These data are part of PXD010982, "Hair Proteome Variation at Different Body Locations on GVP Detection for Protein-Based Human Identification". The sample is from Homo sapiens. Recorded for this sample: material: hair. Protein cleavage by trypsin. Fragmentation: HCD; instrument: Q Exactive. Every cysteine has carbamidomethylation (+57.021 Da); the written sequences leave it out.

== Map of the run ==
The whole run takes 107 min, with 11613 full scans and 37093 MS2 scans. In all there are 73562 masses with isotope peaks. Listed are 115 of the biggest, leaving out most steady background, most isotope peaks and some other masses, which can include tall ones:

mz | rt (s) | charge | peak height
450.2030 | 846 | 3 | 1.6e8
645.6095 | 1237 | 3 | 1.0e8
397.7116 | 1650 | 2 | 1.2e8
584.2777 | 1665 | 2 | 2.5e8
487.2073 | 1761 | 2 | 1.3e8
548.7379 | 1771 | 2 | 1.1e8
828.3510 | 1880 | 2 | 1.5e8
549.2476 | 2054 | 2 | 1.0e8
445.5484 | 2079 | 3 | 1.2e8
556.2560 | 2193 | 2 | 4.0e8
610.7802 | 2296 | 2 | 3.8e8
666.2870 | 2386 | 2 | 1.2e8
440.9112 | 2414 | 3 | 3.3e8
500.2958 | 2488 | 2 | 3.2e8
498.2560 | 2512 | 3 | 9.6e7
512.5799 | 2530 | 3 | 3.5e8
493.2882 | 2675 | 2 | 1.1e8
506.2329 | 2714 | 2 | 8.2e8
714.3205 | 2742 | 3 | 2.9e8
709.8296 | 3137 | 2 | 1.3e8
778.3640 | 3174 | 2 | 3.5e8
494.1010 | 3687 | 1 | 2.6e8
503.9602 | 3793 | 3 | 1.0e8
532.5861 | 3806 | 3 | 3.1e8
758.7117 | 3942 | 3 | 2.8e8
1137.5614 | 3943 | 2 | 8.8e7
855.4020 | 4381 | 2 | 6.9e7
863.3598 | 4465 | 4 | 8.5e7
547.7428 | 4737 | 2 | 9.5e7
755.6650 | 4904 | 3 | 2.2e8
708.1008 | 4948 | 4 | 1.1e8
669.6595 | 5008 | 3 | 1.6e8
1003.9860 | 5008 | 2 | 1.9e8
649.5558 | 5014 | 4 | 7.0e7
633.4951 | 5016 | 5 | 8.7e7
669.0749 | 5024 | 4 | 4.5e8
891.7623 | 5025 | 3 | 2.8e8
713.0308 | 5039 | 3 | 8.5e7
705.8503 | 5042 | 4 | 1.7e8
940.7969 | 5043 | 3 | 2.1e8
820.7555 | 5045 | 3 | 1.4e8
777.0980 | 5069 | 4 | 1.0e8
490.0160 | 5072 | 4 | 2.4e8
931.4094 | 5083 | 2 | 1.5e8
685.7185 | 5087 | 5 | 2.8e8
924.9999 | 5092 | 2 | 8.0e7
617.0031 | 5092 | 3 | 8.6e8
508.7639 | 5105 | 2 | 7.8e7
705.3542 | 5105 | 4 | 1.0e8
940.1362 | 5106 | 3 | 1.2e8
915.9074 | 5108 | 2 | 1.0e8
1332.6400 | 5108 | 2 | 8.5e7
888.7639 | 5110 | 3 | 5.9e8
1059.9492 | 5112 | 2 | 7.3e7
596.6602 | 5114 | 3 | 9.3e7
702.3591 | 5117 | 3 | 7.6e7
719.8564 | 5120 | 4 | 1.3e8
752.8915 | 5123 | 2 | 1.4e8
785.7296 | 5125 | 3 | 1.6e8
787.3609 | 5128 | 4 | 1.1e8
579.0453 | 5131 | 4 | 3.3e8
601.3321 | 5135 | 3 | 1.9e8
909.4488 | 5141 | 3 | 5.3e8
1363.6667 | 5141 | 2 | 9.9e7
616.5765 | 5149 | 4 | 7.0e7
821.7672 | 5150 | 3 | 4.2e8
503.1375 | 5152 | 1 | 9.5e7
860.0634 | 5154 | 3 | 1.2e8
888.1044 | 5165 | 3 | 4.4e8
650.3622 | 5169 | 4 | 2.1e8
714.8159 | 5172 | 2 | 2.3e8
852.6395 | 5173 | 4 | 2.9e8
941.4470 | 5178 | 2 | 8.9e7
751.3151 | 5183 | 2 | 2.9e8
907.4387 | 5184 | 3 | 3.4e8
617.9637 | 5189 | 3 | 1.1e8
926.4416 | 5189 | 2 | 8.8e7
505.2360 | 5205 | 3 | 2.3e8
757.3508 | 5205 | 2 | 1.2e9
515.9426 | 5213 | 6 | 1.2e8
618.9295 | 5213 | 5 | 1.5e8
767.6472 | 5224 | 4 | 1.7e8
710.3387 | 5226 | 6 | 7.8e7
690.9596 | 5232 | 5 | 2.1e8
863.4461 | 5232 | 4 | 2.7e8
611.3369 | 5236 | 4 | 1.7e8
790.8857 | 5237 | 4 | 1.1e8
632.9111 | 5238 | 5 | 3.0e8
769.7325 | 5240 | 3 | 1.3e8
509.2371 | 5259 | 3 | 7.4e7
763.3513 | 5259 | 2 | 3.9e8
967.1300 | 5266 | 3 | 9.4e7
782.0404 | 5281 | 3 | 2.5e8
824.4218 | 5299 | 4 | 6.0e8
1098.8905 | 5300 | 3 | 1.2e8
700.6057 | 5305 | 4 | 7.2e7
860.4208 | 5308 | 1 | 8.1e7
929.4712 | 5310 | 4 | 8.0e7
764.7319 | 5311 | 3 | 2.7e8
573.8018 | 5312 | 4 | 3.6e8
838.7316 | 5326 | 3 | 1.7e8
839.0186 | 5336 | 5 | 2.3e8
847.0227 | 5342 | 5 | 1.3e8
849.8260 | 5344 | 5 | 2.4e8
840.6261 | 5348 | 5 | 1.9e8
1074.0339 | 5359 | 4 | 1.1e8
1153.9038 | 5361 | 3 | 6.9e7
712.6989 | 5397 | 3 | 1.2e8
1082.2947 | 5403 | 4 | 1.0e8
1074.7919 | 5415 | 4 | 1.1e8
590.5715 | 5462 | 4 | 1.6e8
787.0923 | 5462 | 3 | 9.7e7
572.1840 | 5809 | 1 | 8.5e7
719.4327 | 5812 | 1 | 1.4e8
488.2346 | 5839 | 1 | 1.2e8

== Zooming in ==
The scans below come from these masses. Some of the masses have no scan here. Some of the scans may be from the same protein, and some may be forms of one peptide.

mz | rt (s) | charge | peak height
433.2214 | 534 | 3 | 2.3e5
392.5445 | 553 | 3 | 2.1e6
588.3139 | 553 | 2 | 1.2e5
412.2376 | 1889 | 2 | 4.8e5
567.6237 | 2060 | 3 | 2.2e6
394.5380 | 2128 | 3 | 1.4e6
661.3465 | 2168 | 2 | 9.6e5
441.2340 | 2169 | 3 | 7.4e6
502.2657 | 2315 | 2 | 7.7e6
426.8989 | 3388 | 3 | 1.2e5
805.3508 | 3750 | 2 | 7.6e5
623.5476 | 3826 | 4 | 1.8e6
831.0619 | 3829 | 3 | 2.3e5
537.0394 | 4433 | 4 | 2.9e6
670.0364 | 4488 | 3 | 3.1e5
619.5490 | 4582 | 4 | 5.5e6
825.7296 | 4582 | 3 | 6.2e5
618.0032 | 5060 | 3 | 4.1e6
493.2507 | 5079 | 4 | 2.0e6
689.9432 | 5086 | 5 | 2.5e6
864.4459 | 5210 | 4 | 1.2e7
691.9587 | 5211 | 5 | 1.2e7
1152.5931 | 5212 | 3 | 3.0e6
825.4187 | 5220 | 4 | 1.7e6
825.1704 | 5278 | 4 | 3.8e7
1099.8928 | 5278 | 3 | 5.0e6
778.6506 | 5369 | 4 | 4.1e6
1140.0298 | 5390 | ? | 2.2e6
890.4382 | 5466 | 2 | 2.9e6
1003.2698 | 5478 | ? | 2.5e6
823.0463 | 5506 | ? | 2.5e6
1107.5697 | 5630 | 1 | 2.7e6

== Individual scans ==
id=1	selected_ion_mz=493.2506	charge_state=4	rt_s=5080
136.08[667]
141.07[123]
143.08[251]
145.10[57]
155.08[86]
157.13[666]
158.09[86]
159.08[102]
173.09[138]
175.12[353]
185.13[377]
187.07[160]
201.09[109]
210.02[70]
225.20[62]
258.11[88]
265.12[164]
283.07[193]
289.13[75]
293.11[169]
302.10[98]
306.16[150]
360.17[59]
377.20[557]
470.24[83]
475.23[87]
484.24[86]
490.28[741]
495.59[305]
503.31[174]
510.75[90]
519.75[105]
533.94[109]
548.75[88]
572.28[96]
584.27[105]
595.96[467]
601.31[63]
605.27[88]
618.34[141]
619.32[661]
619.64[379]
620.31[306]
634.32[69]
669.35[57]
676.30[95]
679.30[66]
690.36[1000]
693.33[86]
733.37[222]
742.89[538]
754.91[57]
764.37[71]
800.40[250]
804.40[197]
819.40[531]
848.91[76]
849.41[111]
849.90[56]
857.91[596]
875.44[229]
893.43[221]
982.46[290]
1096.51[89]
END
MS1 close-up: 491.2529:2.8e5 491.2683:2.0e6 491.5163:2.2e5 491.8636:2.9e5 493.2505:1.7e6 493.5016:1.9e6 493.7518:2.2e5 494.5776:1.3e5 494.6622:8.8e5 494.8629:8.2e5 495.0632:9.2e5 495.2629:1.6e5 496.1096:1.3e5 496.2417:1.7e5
Top candidate: LAADDFRAKYEAELAMR, near certain, 99%
Identified fragments: 136.08 is Y immonium | 143.08 is AA internal | 157.13 is a2 | 158.09 is y1-NH3 | 159.08 is AD-CO internal | 173.09 is EA-CO internal | 175.12 is y1 | 185.13 is b2 | 187.07 is AD internal | 201.09 is EA internal | 258.11 is AAD internal | 265.12 is YE-CO internal | 289.13 is y2-NH3 | 293.11 is YE internal | 302.10 is ADD internal | 306.16 is y2 | 360.17 is y3-NH3 | 377.20 is y3 | 490.28 is y4 | 495.59 is y12^3 | 503.31 is FRAK internal | 533.94 is y13^3 | 572.28 is y14^3 | 595.96 is y15^3 | 601.31 is y5-H2O | 619.32 is y5 | 619.64 is y16^3 | 669.35 is y11^2 | 690.36 is y6 | 742.89 is y12^2 | 800.40 is y13^2 | 819.40 is y7 | 848.91 is y14-H2O^2 | 849.41 is y14-H2O^2+i | 857.91 is y14^2 | 893.43 is y15^2 | 982.46 is y8

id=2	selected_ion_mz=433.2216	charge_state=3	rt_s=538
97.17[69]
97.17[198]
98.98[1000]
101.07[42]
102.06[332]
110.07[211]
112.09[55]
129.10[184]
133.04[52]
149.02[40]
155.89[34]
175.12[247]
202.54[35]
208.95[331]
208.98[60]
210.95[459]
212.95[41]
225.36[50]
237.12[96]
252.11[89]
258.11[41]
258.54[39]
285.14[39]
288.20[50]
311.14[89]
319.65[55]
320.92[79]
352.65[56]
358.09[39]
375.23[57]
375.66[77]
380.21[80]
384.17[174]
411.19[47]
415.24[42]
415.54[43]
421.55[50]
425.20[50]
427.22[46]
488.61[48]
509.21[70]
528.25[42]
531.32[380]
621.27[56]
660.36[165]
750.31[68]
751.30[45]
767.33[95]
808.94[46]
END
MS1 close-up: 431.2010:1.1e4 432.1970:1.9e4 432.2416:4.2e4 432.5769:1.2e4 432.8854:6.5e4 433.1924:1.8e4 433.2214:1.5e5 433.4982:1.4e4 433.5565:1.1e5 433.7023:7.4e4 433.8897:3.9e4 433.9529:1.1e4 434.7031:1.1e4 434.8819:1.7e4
Top candidate: KNHEEEVGSLR, near certain, 99%
Identified fragments: 102.06 is E immonium | 110.07 is H immonium | 112.09 is R-NH3 immonium | 175.12 is y1 | 288.20 is y2 | 311.14 is b5-NH3^2 | 319.65 is b5^2 | 375.23 is y3 | 375.66 is b6-NH3^2 | 380.21 is b3 | 384.17 is b6^2 | 415.24 is y4-NH3 | 425.20 is b7-NH3^2 | 427.22 is precursor-H2O^3 | 528.25 is y9^2 | 531.32 is y5 | 621.27 is b5-NH3 | 660.36 is y6 | 750.31 is b6-NH3 | 767.33 is b6

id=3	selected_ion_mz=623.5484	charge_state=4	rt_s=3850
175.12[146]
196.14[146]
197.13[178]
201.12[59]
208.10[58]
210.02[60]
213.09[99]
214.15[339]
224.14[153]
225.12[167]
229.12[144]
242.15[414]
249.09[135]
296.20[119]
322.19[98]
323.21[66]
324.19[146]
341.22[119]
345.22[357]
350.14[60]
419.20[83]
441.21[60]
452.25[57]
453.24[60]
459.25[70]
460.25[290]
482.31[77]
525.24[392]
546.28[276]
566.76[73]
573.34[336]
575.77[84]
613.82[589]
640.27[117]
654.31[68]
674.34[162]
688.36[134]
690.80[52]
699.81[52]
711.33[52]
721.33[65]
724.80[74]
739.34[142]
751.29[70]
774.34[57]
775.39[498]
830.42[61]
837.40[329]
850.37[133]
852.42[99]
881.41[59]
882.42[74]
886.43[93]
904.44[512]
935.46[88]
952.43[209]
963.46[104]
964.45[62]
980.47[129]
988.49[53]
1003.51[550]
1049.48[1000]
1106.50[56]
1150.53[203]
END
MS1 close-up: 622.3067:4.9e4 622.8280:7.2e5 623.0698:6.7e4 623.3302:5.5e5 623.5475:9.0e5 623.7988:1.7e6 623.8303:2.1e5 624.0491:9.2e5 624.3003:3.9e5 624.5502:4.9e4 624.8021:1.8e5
Top candidate: IQEASHSQVLTM[+15.9949]TPDYQSHFR, near certain, 99%
Identified fragments: 175.12 is y1 | 213.09 is PD internal | 214.15 is a2 | 224.14 is b2-H2O | 225.12 is b2-NH3 | 242.15 is b2 | 249.09 is TM[+15.9949] internal | 322.19 is y2 | 341.22 is QVL internal | 350.14 is TM[+15.9949]T internal | 419.20 is y6^2 | 441.21 is b8^2 | 459.25 is y3 | 525.24 is y8^2 | 546.28 is y4 | 566.76 is y9-H2O^2 | 575.77 is y9^2 | 674.34 is y5 | 690.80 is y11-H2O^2 | 699.81 is y11^2 | 837.40 is y6 | 881.41 is b8 | 952.43 is y7 | 963.46 is b9-NH3 | 964.45 is b17-H2O^2 | 980.47 is b9 | 1049.48 is y8 | 1150.53 is y9

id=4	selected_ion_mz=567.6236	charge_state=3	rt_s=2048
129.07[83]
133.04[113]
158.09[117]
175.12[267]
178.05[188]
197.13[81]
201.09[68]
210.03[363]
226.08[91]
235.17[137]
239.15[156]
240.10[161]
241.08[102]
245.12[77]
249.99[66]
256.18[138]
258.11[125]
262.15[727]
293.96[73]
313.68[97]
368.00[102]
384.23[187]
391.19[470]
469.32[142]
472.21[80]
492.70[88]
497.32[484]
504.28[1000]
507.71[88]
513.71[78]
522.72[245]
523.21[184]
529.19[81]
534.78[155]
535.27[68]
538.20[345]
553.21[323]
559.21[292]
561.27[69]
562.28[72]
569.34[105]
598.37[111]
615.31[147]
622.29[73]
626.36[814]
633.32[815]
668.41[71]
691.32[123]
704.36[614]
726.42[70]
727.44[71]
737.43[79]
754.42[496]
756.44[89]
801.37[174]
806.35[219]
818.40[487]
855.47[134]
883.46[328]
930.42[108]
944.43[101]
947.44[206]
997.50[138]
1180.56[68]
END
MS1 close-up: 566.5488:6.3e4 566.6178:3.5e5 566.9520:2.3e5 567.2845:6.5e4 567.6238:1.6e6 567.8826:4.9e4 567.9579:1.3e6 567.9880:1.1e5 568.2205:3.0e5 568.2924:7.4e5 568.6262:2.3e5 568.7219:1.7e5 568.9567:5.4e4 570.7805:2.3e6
Top candidate: VRQLEQENAELESR, near certain, 99%
Identified fragments: 158.09 is y1-NH3 | 175.12 is y1 | 201.09 is AE internal | 239.15 is b2-NH3 | 240.10 is EQ-H2O internal | 245.12 is y2-NH3 | 256.18 is b2 | 258.11 is EQ internal | 262.15 is y2 | 313.68 is b5^2 | 384.23 is b3 | 391.19 is y3 | 469.32 is a4 | 497.32 is b4 | 504.28 is y4 | 534.78 is b9^2 | 598.37 is a5 | 615.31 is y5-H2O | 626.36 is b5 | 633.32 is y5 | 704.36 is y6 | 726.42 is a6 | 754.42 is b6 | 801.37 is y7-NH3 | 818.40 is y7 | 855.47 is a7 | 883.46 is b7 | 930.42 is y8-NH3 | 947.44 is y8 | 997.50 is b8 | 1180.56 is b10-NH3

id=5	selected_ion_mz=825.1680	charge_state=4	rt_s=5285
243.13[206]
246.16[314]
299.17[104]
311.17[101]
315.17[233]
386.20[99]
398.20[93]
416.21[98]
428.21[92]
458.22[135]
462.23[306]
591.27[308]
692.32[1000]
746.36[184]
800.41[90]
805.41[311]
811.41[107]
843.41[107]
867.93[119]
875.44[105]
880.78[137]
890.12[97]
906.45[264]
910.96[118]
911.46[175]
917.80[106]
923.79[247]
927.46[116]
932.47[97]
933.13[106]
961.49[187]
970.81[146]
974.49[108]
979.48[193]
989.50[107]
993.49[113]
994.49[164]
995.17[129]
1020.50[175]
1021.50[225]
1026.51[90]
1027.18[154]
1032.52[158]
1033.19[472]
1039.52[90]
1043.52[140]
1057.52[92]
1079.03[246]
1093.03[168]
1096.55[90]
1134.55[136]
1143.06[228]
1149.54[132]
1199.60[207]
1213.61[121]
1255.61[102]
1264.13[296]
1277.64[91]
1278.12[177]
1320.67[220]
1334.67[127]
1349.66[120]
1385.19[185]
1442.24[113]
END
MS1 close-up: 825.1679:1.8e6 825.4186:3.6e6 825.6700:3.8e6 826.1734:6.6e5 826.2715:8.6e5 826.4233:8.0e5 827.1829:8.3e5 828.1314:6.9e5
Top candidate: TVNTLEIELQAQHSLRDSLENTLTESEAR, near certain, 99%
Identified fragments: 243.13 is LE internal | 246.16 is y2 | 315.17 is b3 | 398.20 is b4-H2O | 416.21 is b4 | 458.22 is NTLE internal | 462.23 is y4 | 591.27 is y5 | 692.32 is y6 | 805.41 is y7 | 880.78 is y23^3 | 906.45 is y8 | 910.96 is y16^2 | 911.46 is y16^2+i | 923.79 is y24^3 | 961.49 is y25^3 | 979.48 is y17^2 | 995.17 is y26^3 | 1020.50 is y9 | 1033.19 is y27^3 | 1043.52 is y18^2 | 1079.03 is y19^2 | 1134.55 is y20-NH3^2 | 1143.06 is y20^2 | 1149.54 is y10 | 1199.60 is y21^2 | 1255.61 is y22-NH3^2 | 1264.13 is y22^2 | 1320.67 is y23^2 | 1349.66 is y12 | 1385.19 is y24^2

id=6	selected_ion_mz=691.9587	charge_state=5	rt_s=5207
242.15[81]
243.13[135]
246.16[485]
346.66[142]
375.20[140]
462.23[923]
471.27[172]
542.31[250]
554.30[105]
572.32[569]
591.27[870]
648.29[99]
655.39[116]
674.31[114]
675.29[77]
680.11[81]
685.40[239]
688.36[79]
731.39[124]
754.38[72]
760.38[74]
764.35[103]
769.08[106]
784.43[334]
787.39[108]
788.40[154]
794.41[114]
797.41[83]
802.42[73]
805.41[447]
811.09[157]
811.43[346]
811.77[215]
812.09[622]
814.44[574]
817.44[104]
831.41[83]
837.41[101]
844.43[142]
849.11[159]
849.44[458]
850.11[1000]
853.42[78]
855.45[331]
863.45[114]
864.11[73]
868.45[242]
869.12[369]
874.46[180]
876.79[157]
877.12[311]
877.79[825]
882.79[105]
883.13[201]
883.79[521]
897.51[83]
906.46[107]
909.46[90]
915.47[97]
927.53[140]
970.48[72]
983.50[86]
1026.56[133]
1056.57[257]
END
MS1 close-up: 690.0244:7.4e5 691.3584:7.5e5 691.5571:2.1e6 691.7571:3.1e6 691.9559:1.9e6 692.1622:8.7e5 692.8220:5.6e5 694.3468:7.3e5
Top candidate: RTVNTLEIELQAQHSLRDSLENTLTESEAR at M+2, near certain, 98%
Identified fragments: 242.15 is LQ internal | 243.13 is LE internal | 246.16 is y2 | 346.66 is y6^2 | 375.20 is y3 | 462.23 is y4 | 471.27 is b4 | 554.30 is b5-H2O | 572.32 is b5 | 591.27 is y5 | 674.31 is y6-H2O | 675.29 is y6-NH3 | 685.40 is b6 | 731.39 is b19^3 | 769.08 is b20^3 | 787.39 is y7-H2O | 788.40 is y7-H2O+i | 797.41 is b7-NH3 | 805.41 is y7 | 812.09 is b21^3 | 814.44 is b7 | 817.44 is b14^2 | 850.11 is b22^3 | 883.79 is b23^3 | 927.53 is b8 | 970.48 is y17-H2O^2 | 1056.57 is b9

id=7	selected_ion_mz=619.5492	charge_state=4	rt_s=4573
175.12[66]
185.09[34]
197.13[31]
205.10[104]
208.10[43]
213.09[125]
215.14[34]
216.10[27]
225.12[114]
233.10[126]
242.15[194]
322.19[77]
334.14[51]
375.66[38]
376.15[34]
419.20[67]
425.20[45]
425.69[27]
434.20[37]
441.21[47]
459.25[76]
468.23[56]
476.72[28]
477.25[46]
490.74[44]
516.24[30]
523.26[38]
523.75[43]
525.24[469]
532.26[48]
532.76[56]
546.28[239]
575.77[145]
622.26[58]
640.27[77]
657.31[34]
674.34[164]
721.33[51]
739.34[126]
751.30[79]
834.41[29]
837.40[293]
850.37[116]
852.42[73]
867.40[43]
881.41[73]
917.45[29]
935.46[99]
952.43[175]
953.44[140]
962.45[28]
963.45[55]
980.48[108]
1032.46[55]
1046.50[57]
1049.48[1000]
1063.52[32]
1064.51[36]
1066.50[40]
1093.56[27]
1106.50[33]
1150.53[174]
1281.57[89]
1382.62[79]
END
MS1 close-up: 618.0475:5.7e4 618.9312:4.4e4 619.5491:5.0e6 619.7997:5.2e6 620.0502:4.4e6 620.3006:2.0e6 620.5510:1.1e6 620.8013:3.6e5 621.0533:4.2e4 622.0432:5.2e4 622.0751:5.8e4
Against scan 3, this peptide measures about 16.00 Da lighter. Recurring here: scan 3's y5, y6, y6^2, y7, y8, y8^2, y9 and y9^2.
Top candidate: IQEASHSQVLTMTPDYQSHFR, near certain, 99%
Identified fragments: 175.12 is y1 | 185.09 is PD-CO internal | 197.13 is LT-H2O internal | 205.10 is TM-CO internal | 213.09 is PD internal | 215.14 is LT internal | 216.10 is SQ internal | 225.12 is b2-NH3 | 233.10 is TM internal | 242.15 is b2 | 322.19 is y2 | 334.14 is TMT internal | 376.15 is PDY internal | 419.20 is y6^2 | 441.21 is b8^2 | 459.25 is y3 | 476.72 is y7^2 | 490.74 is b9^2 | 516.24 is y8-H2O^2 | 525.24 is y8^2 | 532.26 is y13^3 | 546.28 is y4 | 575.77 is y9^2 | 657.31 is y5-NH3 | 674.34 is y5 | 837.40 is y6 | 881.41 is b8 | 952.43 is y7 | 963.45 is b9-NH3 | 980.48 is b9 | 1032.46 is y8-NH3 | 1049.48 is y8 | 1093.56 is b10 | 1150.53 is y9 | 1281.57 is y10 | 1382.62 is y11

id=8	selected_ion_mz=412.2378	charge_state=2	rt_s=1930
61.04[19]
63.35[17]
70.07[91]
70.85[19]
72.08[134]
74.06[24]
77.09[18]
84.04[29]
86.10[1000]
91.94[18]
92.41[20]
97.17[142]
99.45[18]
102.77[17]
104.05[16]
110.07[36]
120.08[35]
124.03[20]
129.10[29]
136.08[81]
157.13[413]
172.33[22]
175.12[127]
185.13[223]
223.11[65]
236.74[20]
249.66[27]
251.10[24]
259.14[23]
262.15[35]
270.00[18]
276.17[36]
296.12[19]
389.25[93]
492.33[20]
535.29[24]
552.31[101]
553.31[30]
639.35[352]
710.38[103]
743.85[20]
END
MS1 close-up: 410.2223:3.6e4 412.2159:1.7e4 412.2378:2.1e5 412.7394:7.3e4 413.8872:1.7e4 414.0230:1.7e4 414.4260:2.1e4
Top candidate: LASYLTR, near certain, 99%
Identified fragments: 74.06 is T immonium | 86.10 is L/I immonium | 136.08 is Y immonium | 157.13 is a2 | 175.12 is y1 | 185.13 is b2 | 223.11 is SY-CO internal | 251.10 is SY internal | 259.14 is y2-NH3 | 276.17 is y2 | 389.25 is y3 | 552.31 is y4 | 639.35 is y5 | 710.38 is y6

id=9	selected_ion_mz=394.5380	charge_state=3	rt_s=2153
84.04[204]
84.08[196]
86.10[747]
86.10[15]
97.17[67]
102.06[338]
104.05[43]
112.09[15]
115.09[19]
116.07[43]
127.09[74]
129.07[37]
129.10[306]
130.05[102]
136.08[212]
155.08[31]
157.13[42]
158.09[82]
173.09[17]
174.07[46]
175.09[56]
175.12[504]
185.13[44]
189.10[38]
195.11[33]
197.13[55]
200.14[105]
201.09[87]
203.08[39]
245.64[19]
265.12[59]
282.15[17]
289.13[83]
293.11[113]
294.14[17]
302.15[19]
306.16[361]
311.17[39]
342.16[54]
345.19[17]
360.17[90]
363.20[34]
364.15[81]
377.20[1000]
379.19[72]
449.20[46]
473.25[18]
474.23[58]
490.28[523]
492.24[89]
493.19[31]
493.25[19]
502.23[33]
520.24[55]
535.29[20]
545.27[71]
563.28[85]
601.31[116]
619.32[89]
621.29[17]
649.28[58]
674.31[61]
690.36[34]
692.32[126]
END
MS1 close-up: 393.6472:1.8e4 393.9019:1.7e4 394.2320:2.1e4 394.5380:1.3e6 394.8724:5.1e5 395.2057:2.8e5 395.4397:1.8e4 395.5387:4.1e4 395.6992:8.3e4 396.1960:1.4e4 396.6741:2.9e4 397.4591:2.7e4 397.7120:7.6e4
Against scan 1, this peptide measures about 788.38 Da lighter. Recurring here: scan 1's y1, y2, y3, y4, y5 and y6.
Top candidate: AKYEAELAMR, near certain, 98%
Identified fragments: 84.04 is E-H2O immonium | 84.08 is K-NH3 immonium | 86.10 is L/I immonium | 102.06 is E immonium | 104.05 is M immonium | 112.09 is R-NH3 immonium | 136.08 is Y immonium | 157.13 is LA-CO internal | 158.09 is y1-NH3 | 173.09 is EA-CO internal | 175.09 is AM-CO internal | 175.12 is y1 | 185.13 is LA internal | 189.10 is y3^2 | 200.14 is b2 | 201.09 is EA internal | 203.08 is AM internal | 245.64 is y4^2 | 265.12 is YE-CO internal | 282.15 is b5^2 | 289.13 is y2-NH3 | 293.11 is YE internal | 306.16 is y2 | 345.19 is b3-H2O | 360.17 is y3-NH3 | 363.20 is b3 | 364.15 is YEA internal | 377.20 is y3 | 473.25 is y4-NH3 | 474.23 is b4-H2O | 490.28 is y4 | 492.24 is b4 | 493.19 is YEAE internal | 535.29 is a5 | 545.27 is b5-H2O | 563.28 is b5 | 601.31 is y5-H2O | 619.32 is y5 | 674.31 is b6-H2O | 690.36 is y6 | 692.32 is b6

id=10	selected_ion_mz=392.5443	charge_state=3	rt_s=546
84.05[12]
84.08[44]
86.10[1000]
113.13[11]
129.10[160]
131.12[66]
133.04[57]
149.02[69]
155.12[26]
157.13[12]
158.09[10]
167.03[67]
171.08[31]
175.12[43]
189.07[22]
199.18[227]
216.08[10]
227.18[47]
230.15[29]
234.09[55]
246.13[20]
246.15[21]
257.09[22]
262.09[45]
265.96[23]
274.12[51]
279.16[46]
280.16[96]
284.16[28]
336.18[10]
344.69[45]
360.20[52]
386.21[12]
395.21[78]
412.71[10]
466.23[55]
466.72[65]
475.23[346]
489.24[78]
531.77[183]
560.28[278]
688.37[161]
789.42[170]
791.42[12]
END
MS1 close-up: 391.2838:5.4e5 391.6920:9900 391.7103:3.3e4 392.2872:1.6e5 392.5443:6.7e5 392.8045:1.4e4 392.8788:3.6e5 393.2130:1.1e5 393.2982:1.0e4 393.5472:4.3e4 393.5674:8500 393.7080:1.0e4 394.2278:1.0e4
Top candidate: ILCTKAENAR, near certain, 99%
Identified fragments: 84.05 is E-H2O immonium | 84.08 is K-NH3 immonium | 86.10 is L/I immonium | 133.04 is C(cam) immonium | 158.09 is y1-NH3 | 175.12 is y1 | 199.18 is a2 | 227.18 is b2 | 230.15 is TK internal | 234.09 is CT-CO internal | 246.13 is LC-CO internal | 246.15 is y2 | 262.09 is CT internal | 274.12 is LC internal | 336.18 is y6-NH3^2 | 344.69 is y6^2 | 360.20 is y3 | 386.21 is y7-H2O^2 | 395.21 is y7^2 | 466.23 is y8-H2O^2 | 466.72 is y8-NH3^2 | 475.23 is y8^2 | 489.24 is y4 | 531.77 is y9^2 | 560.28 is y5 | 688.37 is y6 | 789.42 is y7

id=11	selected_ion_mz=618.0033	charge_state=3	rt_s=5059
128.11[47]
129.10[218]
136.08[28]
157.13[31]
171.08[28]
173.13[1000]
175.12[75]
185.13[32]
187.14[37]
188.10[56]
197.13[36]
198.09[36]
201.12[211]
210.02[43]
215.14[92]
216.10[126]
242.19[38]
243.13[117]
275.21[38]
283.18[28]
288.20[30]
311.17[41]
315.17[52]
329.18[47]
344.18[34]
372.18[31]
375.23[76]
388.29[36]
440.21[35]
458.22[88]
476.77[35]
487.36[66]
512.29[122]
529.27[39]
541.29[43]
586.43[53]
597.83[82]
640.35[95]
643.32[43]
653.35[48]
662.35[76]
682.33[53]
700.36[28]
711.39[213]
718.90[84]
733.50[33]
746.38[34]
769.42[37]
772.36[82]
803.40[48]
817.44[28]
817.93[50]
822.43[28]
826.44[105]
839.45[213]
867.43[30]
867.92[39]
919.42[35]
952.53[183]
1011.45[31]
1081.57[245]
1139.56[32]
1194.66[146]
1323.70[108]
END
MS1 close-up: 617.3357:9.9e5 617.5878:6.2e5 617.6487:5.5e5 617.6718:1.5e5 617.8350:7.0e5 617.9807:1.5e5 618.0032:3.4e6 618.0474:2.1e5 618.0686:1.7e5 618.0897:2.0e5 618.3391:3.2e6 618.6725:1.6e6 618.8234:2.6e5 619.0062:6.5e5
Relative to scan 5, the neutral mass is about 1445.65 Da lighter. Shared peaks include scan 5's b3. Shifted by that mass, divided by the ion's charge: that scan's y21^2 to 476.77 (y8^2 here), y22^2 to 541.29 (y9^2 here), y23^2 to 597.83 (y10^2 here), y24^2 to 662.35 (y11^2 here).
Top candidate: TVNTLEIELQAQHSLR, near certain, 99%
Identified fragments: 173.13 is a2 | 175.12 is y1 | 187.14 is TL-CO internal | 188.10 is NT-CO internal | 197.13 is TL-H2O internal | 198.09 is NT-H2O internal | 201.12 is b2 | 215.14 is TL internal | 216.10 is NT internal | 243.13 is LE internal | 288.20 is y2 | 311.17 is NTL-H2O internal | 315.17 is b3 | 329.18 is NTL internal | 344.18 is TLE internal | 372.18 is EIE internal | 375.23 is y3 | 458.22 is NTLE internal | 476.77 is y8^2 | 512.29 is y4 | 541.29 is y9^2 | 597.83 is y10^2 | 640.35 is y5 | 653.35 is y11-H2O^2 | 662.35 is y11^2 | 711.39 is y6 | 718.90 is y12^2 | 769.42 is y13^2 | 817.44 is y14-H2O^2 | 817.93 is y14-NH3^2 | 822.43 is y7-NH3 | 826.44 is y14^2 | 839.45 is y7 | 952.53 is y8 | 1081.57 is y9 | 1194.66 is y10 | 1323.70 is y11

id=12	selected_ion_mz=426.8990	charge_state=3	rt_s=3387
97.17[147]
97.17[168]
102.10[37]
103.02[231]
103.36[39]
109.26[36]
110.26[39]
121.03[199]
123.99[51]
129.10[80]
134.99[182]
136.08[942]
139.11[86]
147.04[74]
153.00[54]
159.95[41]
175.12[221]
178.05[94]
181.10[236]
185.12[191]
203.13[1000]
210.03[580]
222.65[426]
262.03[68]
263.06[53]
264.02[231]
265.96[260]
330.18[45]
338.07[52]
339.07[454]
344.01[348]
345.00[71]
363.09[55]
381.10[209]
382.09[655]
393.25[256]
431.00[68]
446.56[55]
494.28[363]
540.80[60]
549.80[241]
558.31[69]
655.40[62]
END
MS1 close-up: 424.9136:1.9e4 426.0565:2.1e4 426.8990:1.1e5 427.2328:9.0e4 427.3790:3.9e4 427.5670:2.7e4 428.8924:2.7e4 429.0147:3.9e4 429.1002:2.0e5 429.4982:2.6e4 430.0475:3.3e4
Top candidate: YQSDIIDLRR, near certain, 99%
Identified fragments: 136.08 is Y immonium | 175.12 is y1 | 222.65 is y3^2 | 393.25 is y6^2 | 494.28 is y8^2 | 549.80 is y9-NH3^2 | 558.31 is y9^2

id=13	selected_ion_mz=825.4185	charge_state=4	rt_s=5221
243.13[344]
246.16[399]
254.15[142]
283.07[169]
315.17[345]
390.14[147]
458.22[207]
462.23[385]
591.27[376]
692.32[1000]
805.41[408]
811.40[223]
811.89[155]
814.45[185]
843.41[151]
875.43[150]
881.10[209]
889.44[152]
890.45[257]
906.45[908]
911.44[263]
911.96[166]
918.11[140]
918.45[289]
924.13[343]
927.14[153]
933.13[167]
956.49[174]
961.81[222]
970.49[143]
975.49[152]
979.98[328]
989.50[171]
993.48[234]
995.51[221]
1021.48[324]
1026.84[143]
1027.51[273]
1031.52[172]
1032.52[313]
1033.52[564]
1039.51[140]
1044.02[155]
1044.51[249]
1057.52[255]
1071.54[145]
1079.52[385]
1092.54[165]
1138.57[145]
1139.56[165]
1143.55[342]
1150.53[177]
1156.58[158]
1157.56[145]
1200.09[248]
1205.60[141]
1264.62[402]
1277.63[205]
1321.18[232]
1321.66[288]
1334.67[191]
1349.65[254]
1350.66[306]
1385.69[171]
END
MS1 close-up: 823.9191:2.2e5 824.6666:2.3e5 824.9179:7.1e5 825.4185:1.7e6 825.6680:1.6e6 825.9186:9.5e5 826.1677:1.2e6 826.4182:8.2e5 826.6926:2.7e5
Against scan 5, the neutral mass is about 1.00 Da heavier. The peaks in common include scan 5's b3, y2, y4, y5, y6, y7 and y8. Shifted by that mass, divided by the ion's charge: that scan's y9 to 1021.48, y10 to 1150.53, y12 to 1350.66, y16^2 to 911.44, y17^2 to 979.98.
Top candidate: TVNTLEIELQAQHSLRDSLEN[+0.9840]TLTESEAR, near certain, 99%
Identified fragments: 243.13 is LE internal | 246.16 is y2 | 315.17 is b3 | 458.22 is NTLE internal | 462.23 is y4 | 591.27 is y5 | 692.32 is y6 | 805.41 is y7 | 811.40 is y14^2 | 843.41 is y22^3 | 881.10 is y23^3 | 889.44 is y8-NH3 | 906.45 is y8 | 911.44 is y16^2 | 924.13 is y24^3 | 961.81 is y25^3 | 975.49 is b26^3 | 979.98 is y17^2 | 995.51 is y26^3 | 1021.48 is y9 | 1033.52 is y27^3 | 1044.02 is y18^2 | 1079.52 is y19^2 | 1143.55 is y20^2 | 1150.53 is y10 | 1200.09 is y21^2 | 1264.62 is y22^2 | 1321.18 is y23^2 | 1350.66 is y12 | 1385.69 is y24^2

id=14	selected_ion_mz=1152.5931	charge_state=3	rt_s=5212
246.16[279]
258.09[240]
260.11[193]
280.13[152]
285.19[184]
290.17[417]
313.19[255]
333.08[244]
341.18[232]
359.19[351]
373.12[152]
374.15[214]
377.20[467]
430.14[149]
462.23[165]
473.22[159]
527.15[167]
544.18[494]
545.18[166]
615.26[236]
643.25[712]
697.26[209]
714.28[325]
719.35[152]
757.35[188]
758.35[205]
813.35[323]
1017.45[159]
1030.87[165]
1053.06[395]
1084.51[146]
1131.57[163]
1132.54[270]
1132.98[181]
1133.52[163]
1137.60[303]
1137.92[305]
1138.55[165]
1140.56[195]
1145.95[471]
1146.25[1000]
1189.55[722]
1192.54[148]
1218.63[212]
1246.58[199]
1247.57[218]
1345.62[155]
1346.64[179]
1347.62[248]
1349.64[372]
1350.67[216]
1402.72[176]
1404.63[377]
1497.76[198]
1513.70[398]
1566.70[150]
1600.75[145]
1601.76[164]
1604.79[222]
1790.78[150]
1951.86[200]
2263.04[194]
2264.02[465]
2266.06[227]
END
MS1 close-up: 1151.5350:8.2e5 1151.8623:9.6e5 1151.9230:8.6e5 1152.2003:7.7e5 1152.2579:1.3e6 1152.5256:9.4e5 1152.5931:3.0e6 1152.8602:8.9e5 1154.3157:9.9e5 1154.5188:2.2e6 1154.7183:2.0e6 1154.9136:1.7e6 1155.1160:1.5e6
Top candidate: RTVNTLEIELQAQHSLRDSLENTLTESEAR at M+2, toss-up, 40%; or anything else, toss-up, 60%
Identified fragments: 246.16 is y2 | 462.23 is y4 | 1053.06 is b18^2 | 1146.25 is precursor-NH3^3 | 1349.64 is y12 | 1604.79 is b28^2

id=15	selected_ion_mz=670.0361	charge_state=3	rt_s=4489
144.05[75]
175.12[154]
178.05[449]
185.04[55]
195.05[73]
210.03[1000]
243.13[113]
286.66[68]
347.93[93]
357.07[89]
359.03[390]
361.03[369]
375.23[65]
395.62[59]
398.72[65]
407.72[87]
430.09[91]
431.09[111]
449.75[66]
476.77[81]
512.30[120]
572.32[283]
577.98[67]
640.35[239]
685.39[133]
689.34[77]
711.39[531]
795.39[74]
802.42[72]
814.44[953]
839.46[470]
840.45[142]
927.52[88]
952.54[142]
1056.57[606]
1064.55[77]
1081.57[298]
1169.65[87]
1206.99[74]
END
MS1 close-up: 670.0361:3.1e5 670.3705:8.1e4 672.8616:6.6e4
Against scan 11, the neutral mass is about 156.10 Da heavier. The peaks in common include scan 11's y3, y4, y5, y6, y7, y8, y8^2 and y9.
Top candidate: RTVNTLEIELQAQHSLR, near certain, 99%
Identified fragments: 175.12 is y1 | 243.13 is LE internal | 286.66 is b5^2 | 375.23 is y3 | 398.72 is b7-H2O^2 | 407.72 is b7^2 | 476.77 is y8^2 | 512.30 is y4 | 572.32 is b5 | 640.35 is y5 | 685.39 is b6 | 711.39 is y6 | 814.44 is b7 | 839.46 is y7 | 927.52 is b8 | 952.54 is y8 | 1056.57 is b9 | 1064.55 is y9-NH3 | 1081.57 is y9 | 1169.65 is b10

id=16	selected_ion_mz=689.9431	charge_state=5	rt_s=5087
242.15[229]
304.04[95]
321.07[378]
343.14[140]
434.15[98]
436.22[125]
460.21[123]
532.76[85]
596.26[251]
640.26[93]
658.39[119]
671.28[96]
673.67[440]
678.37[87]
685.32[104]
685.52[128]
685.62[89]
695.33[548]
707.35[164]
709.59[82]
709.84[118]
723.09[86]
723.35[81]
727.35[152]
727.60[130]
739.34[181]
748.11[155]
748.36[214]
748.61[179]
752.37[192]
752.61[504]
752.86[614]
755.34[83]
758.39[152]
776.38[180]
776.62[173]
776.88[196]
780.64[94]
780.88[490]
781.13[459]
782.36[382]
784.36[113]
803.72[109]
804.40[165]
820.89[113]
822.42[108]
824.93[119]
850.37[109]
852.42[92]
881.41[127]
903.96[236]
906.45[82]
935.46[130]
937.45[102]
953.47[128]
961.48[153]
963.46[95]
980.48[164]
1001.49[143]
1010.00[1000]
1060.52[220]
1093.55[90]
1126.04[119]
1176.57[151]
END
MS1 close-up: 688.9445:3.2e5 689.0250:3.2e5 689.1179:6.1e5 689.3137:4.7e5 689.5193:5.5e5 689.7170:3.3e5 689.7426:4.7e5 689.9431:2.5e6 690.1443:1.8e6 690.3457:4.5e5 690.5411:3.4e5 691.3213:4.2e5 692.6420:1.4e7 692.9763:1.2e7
Top candidate: IQEASHSQVLTMTPDYQSHFRTIEELQQK at M+1, very likely, 90%
Identified fragments: 242.15 is b2 | 673.67 is y16^3 | 707.35 is y17^3 | 758.39 is y12^2 | 881.41 is b8 | 903.96 is y14^2 | 961.48 is y15^2 | 963.46 is b9-NH3 | 980.48 is b9 | 1001.49 is y16-NH3^2 | 1010.00 is y16^2 | 1060.52 is y17^2 | 1126.04 is y18^2 | 1176.57 is y19^2

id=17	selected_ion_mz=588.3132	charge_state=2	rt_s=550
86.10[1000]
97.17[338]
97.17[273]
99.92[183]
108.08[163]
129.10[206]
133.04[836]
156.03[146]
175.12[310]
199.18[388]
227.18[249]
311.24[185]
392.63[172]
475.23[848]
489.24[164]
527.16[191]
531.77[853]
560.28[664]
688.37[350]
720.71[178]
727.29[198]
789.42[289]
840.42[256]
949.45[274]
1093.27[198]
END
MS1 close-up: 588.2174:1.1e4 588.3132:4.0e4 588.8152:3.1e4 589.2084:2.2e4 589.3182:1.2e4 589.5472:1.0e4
The same neutral mass as scan 10, in a different charge state and at about the same time. Shared peaks include that scan's b2, y1, y4, y5, y6, y7, y8^2 and y9^2.
Top candidate: ILCTKAENAR, near certain, 99%
Identified fragments: 86.10 is L/I immonium | 133.04 is C(cam) immonium | 175.12 is y1 | 199.18 is a2 | 227.18 is b2 | 475.23 is y8^2 | 489.24 is y4 | 531.77 is y9^2 | 560.28 is y5 | 688.37 is y6 | 789.42 is y7 | 949.45 is y8

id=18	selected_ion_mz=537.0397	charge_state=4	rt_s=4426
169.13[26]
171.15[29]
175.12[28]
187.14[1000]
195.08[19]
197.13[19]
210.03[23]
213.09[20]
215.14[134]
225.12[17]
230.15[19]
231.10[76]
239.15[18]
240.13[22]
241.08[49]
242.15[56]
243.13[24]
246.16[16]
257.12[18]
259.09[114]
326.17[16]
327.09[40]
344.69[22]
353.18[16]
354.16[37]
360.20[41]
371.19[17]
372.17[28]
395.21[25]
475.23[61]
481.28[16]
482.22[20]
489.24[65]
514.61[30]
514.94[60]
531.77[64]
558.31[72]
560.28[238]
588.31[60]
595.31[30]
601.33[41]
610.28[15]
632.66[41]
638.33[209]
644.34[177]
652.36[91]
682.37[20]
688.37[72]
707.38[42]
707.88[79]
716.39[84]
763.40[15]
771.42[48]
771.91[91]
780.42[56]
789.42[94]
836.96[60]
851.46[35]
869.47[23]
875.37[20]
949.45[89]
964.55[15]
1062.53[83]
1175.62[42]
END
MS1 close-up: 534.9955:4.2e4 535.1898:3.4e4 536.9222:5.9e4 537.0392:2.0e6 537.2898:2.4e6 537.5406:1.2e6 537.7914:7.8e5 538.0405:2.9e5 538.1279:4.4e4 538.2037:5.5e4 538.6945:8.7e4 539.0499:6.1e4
Against scan 17, the neutral mass is about 969.52 Da heavier. The peaks in common include scan 17's y1, y4, y5, y6, y7, y8, y8^2 and y9^2.
Top candidate: TIEELQQKILCTKAENAR, near certain, 99%
Identified fragments: 175.12 is y1 | 187.14 is a2 | 197.13 is b2-H2O | 215.14 is b2 | 225.12 is IE-H2O internal | 230.15 is TK internal | 231.10 is EE-CO internal | 241.08 is EE-H2O internal | 242.15 is LQ internal | 243.13 is IE internal | 246.16 is y2 | 257.12 is QQ internal | 259.09 is EE internal | 326.17 is b3-H2O | 344.69 is y6^2 | 353.18 is ELQ-H2O internal | 354.16 is IEE-H2O internal | 360.20 is y3 | 371.19 is ELQ internal | 372.17 is IEE internal | 395.21 is y7^2 | 475.23 is y8^2 | 489.24 is y4 | 531.77 is y9^2 | 558.31 is y14^3 | 560.28 is y5 | 588.31 is y10^2 | 601.33 is y15^3 | 644.34 is y16^3 | 652.36 is y11^2 | 688.37 is y6 | 707.38 is y12-H2O^2 | 707.88 is y12-NH3^2 | 716.39 is y12^2 | 771.42 is y7-H2O | 771.91 is y13-NH3^2 | 780.42 is y13^2 | 789.42 is y7 | 836.96 is y14^2 | 949.45 is y8 | 1062.53 is y9 | 1175.62 is y10

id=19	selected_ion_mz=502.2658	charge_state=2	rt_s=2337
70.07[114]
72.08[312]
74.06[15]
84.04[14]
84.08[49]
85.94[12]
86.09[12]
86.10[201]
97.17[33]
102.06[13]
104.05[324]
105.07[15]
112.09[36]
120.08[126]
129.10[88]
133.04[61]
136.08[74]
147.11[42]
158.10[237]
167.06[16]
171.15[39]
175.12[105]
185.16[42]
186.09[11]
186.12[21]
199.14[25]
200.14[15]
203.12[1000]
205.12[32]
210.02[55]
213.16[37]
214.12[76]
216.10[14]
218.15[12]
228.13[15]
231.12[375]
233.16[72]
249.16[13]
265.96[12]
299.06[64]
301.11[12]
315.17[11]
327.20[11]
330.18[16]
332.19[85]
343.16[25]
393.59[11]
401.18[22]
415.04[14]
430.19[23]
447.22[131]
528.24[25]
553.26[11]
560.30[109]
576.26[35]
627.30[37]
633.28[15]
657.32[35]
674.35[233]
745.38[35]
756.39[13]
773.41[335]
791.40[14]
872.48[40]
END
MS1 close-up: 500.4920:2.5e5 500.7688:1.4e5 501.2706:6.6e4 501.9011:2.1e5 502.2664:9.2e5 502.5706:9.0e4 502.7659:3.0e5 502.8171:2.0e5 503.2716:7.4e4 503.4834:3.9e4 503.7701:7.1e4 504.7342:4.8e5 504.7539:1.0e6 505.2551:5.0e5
Top candidate: MVVNIDNAK, near certain, 99%
Identified fragments: 72.08 is V immonium | 84.08 is K-NH3 immonium | 86.10 is L/I immonium | 104.05 is M immonium | 129.10 is y1-H2O | 147.11 is y1 | 171.15 is VV-CO internal | 186.12 is VN-CO internal | 199.14 is VV internal | 200.14 is y2-H2O | 203.12 is a2 | 214.12 is VN internal | 218.15 is y2 | 228.13 is NI internal | 231.12 is b2 | 301.11 is DNA internal | 315.17 is y3-NH3 | 327.20 is VNI internal | 330.18 is b3 | 332.19 is y3 | 430.19 is y4-NH3 | 447.22 is y4 | 560.30 is y5 | 657.32 is y6-NH3 | 674.35 is y6 | 756.39 is y7-NH3 | 773.41 is y7 | 872.48 is y8

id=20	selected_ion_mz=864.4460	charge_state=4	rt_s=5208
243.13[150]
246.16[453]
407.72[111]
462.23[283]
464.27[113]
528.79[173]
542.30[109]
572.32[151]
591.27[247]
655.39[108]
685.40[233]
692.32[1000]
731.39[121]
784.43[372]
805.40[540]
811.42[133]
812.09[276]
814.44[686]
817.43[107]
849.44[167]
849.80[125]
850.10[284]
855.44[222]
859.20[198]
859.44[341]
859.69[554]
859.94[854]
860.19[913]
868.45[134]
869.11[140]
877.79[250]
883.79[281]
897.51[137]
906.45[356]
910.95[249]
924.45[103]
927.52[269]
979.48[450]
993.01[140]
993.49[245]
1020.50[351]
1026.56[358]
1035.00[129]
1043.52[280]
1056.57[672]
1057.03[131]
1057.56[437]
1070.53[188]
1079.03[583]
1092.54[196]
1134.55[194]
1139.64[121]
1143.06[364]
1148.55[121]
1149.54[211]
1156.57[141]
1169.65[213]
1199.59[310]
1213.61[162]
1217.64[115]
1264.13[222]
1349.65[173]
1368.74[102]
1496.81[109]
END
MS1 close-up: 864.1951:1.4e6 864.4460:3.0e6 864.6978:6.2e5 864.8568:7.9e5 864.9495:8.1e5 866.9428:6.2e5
Top candidate: RTVNTLEIELQAQHSLRDSLENTLTESEAR at M+1, near certain, 99%
Identified fragments: 243.13 is LE internal | 246.16 is y2 | 407.72 is b7^2 | 462.23 is y4 | 464.27 is b8^2 | 528.79 is b9^2 | 572.32 is b5 | 591.27 is y5 | 685.40 is b6 | 692.32 is y6 | 731.39 is b19^3 | 805.40 is y7 | 812.09 is b21^3 | 814.44 is b7 | 817.43 is b14^2 | 850.10 is b22^3 | 859.69 is precursor-H2O^4 | 859.94 is precursor-NH3^4 | 860.19 is precursor-NH3^4+i | 883.79 is b23^3 | 906.45 is y8 | 910.95 is y16^2 | 927.52 is b8 | 979.48 is y17^2 | 1020.50 is y9 | 1035.00 is y18-NH3^2 | 1043.52 is y18^2 | 1056.57 is b9 | 1079.03 is y19^2 | 1134.55 is y20-NH3^2 | 1143.06 is y20^2 | 1149.54 is y10 | 1169.65 is b10 | 1199.59 is y21^2 | 1217.64 is b21^2 | 1264.13 is y22^2 | 1349.65 is y12 | 1368.74 is b12 | 1496.81 is b13

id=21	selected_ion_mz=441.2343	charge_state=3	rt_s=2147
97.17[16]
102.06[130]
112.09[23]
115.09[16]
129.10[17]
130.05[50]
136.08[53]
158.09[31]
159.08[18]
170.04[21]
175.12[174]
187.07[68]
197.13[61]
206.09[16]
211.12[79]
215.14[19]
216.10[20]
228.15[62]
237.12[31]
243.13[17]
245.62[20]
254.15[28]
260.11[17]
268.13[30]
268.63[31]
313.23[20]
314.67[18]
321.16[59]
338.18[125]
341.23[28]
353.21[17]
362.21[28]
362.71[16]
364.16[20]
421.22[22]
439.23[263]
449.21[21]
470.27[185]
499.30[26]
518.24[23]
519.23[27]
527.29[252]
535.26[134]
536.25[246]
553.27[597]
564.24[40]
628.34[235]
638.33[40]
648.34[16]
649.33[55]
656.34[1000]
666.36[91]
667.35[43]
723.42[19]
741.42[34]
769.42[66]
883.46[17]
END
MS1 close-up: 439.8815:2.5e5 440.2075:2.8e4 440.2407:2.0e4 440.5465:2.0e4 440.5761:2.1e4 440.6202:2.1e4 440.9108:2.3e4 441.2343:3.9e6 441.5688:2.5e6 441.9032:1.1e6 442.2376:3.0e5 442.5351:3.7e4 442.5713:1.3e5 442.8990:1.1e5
Top candidate: ARLEGEINTYR, near certain, 99%
Identified fragments: 102.06 is E immonium | 112.09 is R-NH3 immonium | 136.08 is Y immonium | 158.09 is y1-NH3 | 159.08 is EG-CO internal | 175.12 is y1 | 187.07 is EG internal | 211.12 is b2-NH3 | 215.14 is LE-CO internal | 216.10 is NT internal | 228.15 is b2 | 243.13 is LE internal | 268.13 is y4-H2O^2 | 268.63 is y4-NH3^2 | 313.23 is a3 | 321.16 is y2-NH3 | 338.18 is y2 | 341.23 is b3 | 421.22 is y3-H2O | 439.23 is y3 | 470.27 is b4 | 499.30 is a5 | 527.29 is b5 | 535.26 is y4-H2O | 536.25 is y4-NH3 | 553.27 is y4 | 628.34 is a6 | 638.33 is b6-H2O | 648.34 is y5-H2O | 649.33 is y5-NH3 | 656.34 is b6 | 666.36 is y5 | 741.42 is a7 | 769.42 is b7 | 883.46 is b8

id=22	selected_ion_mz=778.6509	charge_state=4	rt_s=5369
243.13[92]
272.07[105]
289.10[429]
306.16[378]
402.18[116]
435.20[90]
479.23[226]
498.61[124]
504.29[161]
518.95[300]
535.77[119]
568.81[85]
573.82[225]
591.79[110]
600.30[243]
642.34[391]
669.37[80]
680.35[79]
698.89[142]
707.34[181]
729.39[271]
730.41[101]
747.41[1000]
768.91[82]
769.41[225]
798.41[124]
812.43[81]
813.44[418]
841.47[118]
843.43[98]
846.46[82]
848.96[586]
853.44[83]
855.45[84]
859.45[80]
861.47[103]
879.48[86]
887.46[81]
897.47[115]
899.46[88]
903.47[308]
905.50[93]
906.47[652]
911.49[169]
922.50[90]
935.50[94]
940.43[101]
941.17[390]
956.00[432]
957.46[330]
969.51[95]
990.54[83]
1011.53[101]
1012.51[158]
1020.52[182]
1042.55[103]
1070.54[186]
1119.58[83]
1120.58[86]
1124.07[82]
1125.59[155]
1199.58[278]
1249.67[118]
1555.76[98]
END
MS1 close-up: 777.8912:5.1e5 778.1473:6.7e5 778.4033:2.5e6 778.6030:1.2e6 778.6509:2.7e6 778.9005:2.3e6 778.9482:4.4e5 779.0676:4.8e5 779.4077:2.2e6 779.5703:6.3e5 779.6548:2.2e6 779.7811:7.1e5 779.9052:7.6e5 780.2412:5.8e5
Top candidate: CQLGDRLNIEVDAAPPVDLTRVLEEMR at M+2, near certain, 99%
Identified fragments: 243.13 is IE internal | 272.07 is b2-NH3 | 289.10 is b2 | 306.16 is y2 | 402.18 is b3 | 435.20 is y3 | 479.23 is b8^2 | 518.95 is y13^3 | 535.77 is b9^2 | 573.82 is y9^2 | 591.79 is b10-NH3^2 | 600.30 is b10^2 | 707.34 is b12^2 | 729.39 is y12^2 | 768.91 is y13-H2O^2 | 769.41 is y13-NH3^2 | 813.44 is y14^2 | 848.96 is y15^2 | 897.47 is y16-H2O^2 | 903.47 is y24^3 | 906.47 is y16^2 | 940.43 is b8-NH3 | 941.17 is y25^3 | 956.00 is y17^2 | 957.46 is b8 | 1020.52 is y18^2 | 1042.55 is a9 | 1070.54 is b9 | 1199.58 is b10 | 1555.76 is b14

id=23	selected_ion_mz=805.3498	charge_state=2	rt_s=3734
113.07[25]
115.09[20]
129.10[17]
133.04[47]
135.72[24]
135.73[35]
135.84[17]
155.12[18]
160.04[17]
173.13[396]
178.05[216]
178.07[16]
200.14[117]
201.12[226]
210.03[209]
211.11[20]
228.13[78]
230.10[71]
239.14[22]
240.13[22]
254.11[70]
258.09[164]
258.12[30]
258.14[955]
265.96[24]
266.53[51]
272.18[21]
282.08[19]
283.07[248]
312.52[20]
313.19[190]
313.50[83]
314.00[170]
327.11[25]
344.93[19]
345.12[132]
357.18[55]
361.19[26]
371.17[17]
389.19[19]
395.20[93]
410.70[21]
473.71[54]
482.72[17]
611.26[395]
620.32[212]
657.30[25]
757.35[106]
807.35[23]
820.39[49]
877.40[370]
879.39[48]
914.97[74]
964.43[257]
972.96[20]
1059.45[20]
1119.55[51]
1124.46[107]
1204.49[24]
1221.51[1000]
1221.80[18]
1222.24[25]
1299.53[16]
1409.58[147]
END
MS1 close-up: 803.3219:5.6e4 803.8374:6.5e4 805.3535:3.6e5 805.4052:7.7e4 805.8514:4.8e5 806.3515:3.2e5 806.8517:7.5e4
Top candidate: TVGMPCSPCPQGRY, near certain, 99%
Identified fragments: 133.04 is C(cam) immonium | 173.13 is a2 | 201.12 is b2 | 230.10 is PC-CO internal | 240.13 is b3-H2O | 258.09 is PC internal | 258.14 is b3 | 327.11 is PCS-H2O internal | 345.12 is PCS internal | 361.19 is a4 | 371.17 is b4-H2O | 389.19 is b4 | 395.20 is y3 | 473.71 is y8-H2O^2 | 482.72 is y8^2 | 611.26 is y10^2 | 620.32 is y5 | 877.40 is y7 | 964.43 is y8 | 1124.46 is y9 | 1204.49 is y10-NH3 | 1221.51 is y10 | 1409.58 is y12

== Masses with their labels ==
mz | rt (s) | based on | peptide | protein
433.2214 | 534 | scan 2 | KNHEEEVGSLR | KRT32 (or a close relative)
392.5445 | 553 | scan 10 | ILCTKAENAR | KRT32 (or a close relative)
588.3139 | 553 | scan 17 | ILCTKAENAR | KRT32 (or a close relative)
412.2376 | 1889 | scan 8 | LASYLTR | KRT32 (or a close relative)
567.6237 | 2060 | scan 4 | VRQLEQENAELESR | KRT32 (or a close relative)
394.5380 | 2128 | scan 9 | AKYEAELAMR | KRT32 (or a close relative)
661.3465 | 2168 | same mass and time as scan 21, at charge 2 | ARLEGEINTYR | KRT32 (or a close relative)
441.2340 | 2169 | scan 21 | ARLEGEINTYR | KRT32 (or a close relative)
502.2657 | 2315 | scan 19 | MVVNIDNAK | KRT32 (or a close relative)
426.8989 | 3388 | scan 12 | YQSDIIDLRR | KRT32 (or a close relative)
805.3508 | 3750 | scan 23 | TVGMPCSPCPQGRY | KRT32 (or a close relative)
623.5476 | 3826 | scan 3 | IQEASHSQVLTM[+15.9949]TPDYQSHFR | KRT32 (or a close relative)
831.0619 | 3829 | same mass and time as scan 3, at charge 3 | IQEASHSQVLTM[+15.9949]TPDYQSHFR | KRT32 (or a close relative)
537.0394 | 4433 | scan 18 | TIEELQQKILCTKAENAR | KRT32 (or a close relative)
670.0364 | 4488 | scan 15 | RTVNTLEIELQAQHSLR | KRT32 (or a close relative)
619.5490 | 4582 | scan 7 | IQEASHSQVLTMTPDYQSHFR | KRT32 (or a close relative)
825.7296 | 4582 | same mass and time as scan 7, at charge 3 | IQEASHSQVLTMTPDYQSHFR | KRT32 (or a close relative)
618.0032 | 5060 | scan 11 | TVNTLEIELQAQHSLR | KRT32 (or a close relative)
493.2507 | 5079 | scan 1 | LAADDFRAKYEAELAMR | KRT32 (or a close relative)
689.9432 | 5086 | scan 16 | IQEASHSQVLTMTPDYQSHFRTIEELQQK at M+1 | KRT32 (or a close relative)
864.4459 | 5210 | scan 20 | RTVNTLEIELQAQHSLRDSLENTLTESEAR at M+1 | KRT32 (or a close relative)
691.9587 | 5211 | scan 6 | RTVNTLEIELQAQHSLRDSLENTLTESEAR at M+2 | KRT32 (or a close relative)
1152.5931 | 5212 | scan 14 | RTVNTLEIELQAQHSLRDSLENTLTESEAR at M+2 (only a guess) | KRT32 (or a close relative), if the peptide is right
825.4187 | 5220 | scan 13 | TVNTLEIELQAQHSLRDSLEN[+0.9840]TLTESEAR | KRT32 (or a close relative)
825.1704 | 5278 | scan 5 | TVNTLEIELQAQHSLRDSLENTLTESEAR | KRT32 (or a close relative)
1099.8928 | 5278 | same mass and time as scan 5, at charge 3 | TVNTLEIELQAQHSLRDSLENTLTESEAR | KRT32 (or a close relative)
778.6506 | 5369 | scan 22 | CQLGDRLNIEVDAAPPVDLTRVLEEMR at M+2 | KRT32 (or a close relative)
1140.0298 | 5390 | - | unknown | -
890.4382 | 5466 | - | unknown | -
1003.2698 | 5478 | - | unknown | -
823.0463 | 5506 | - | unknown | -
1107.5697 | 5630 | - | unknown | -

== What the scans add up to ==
- Scans 1, 2, 3, 4, 5, 6, 7, 8, 9, 10, 11, 12, 13, 15, 16, 17, 18, 19, 20, 21, 22 and 23: 18 peptides of Keratin, type I cuticular Ha2 (KRT32, Q14532). These scans cover residues 107-192, 232-269, 308-346, 387-397 and 435-448 of its 448 residues. Scan 14 may belong here too.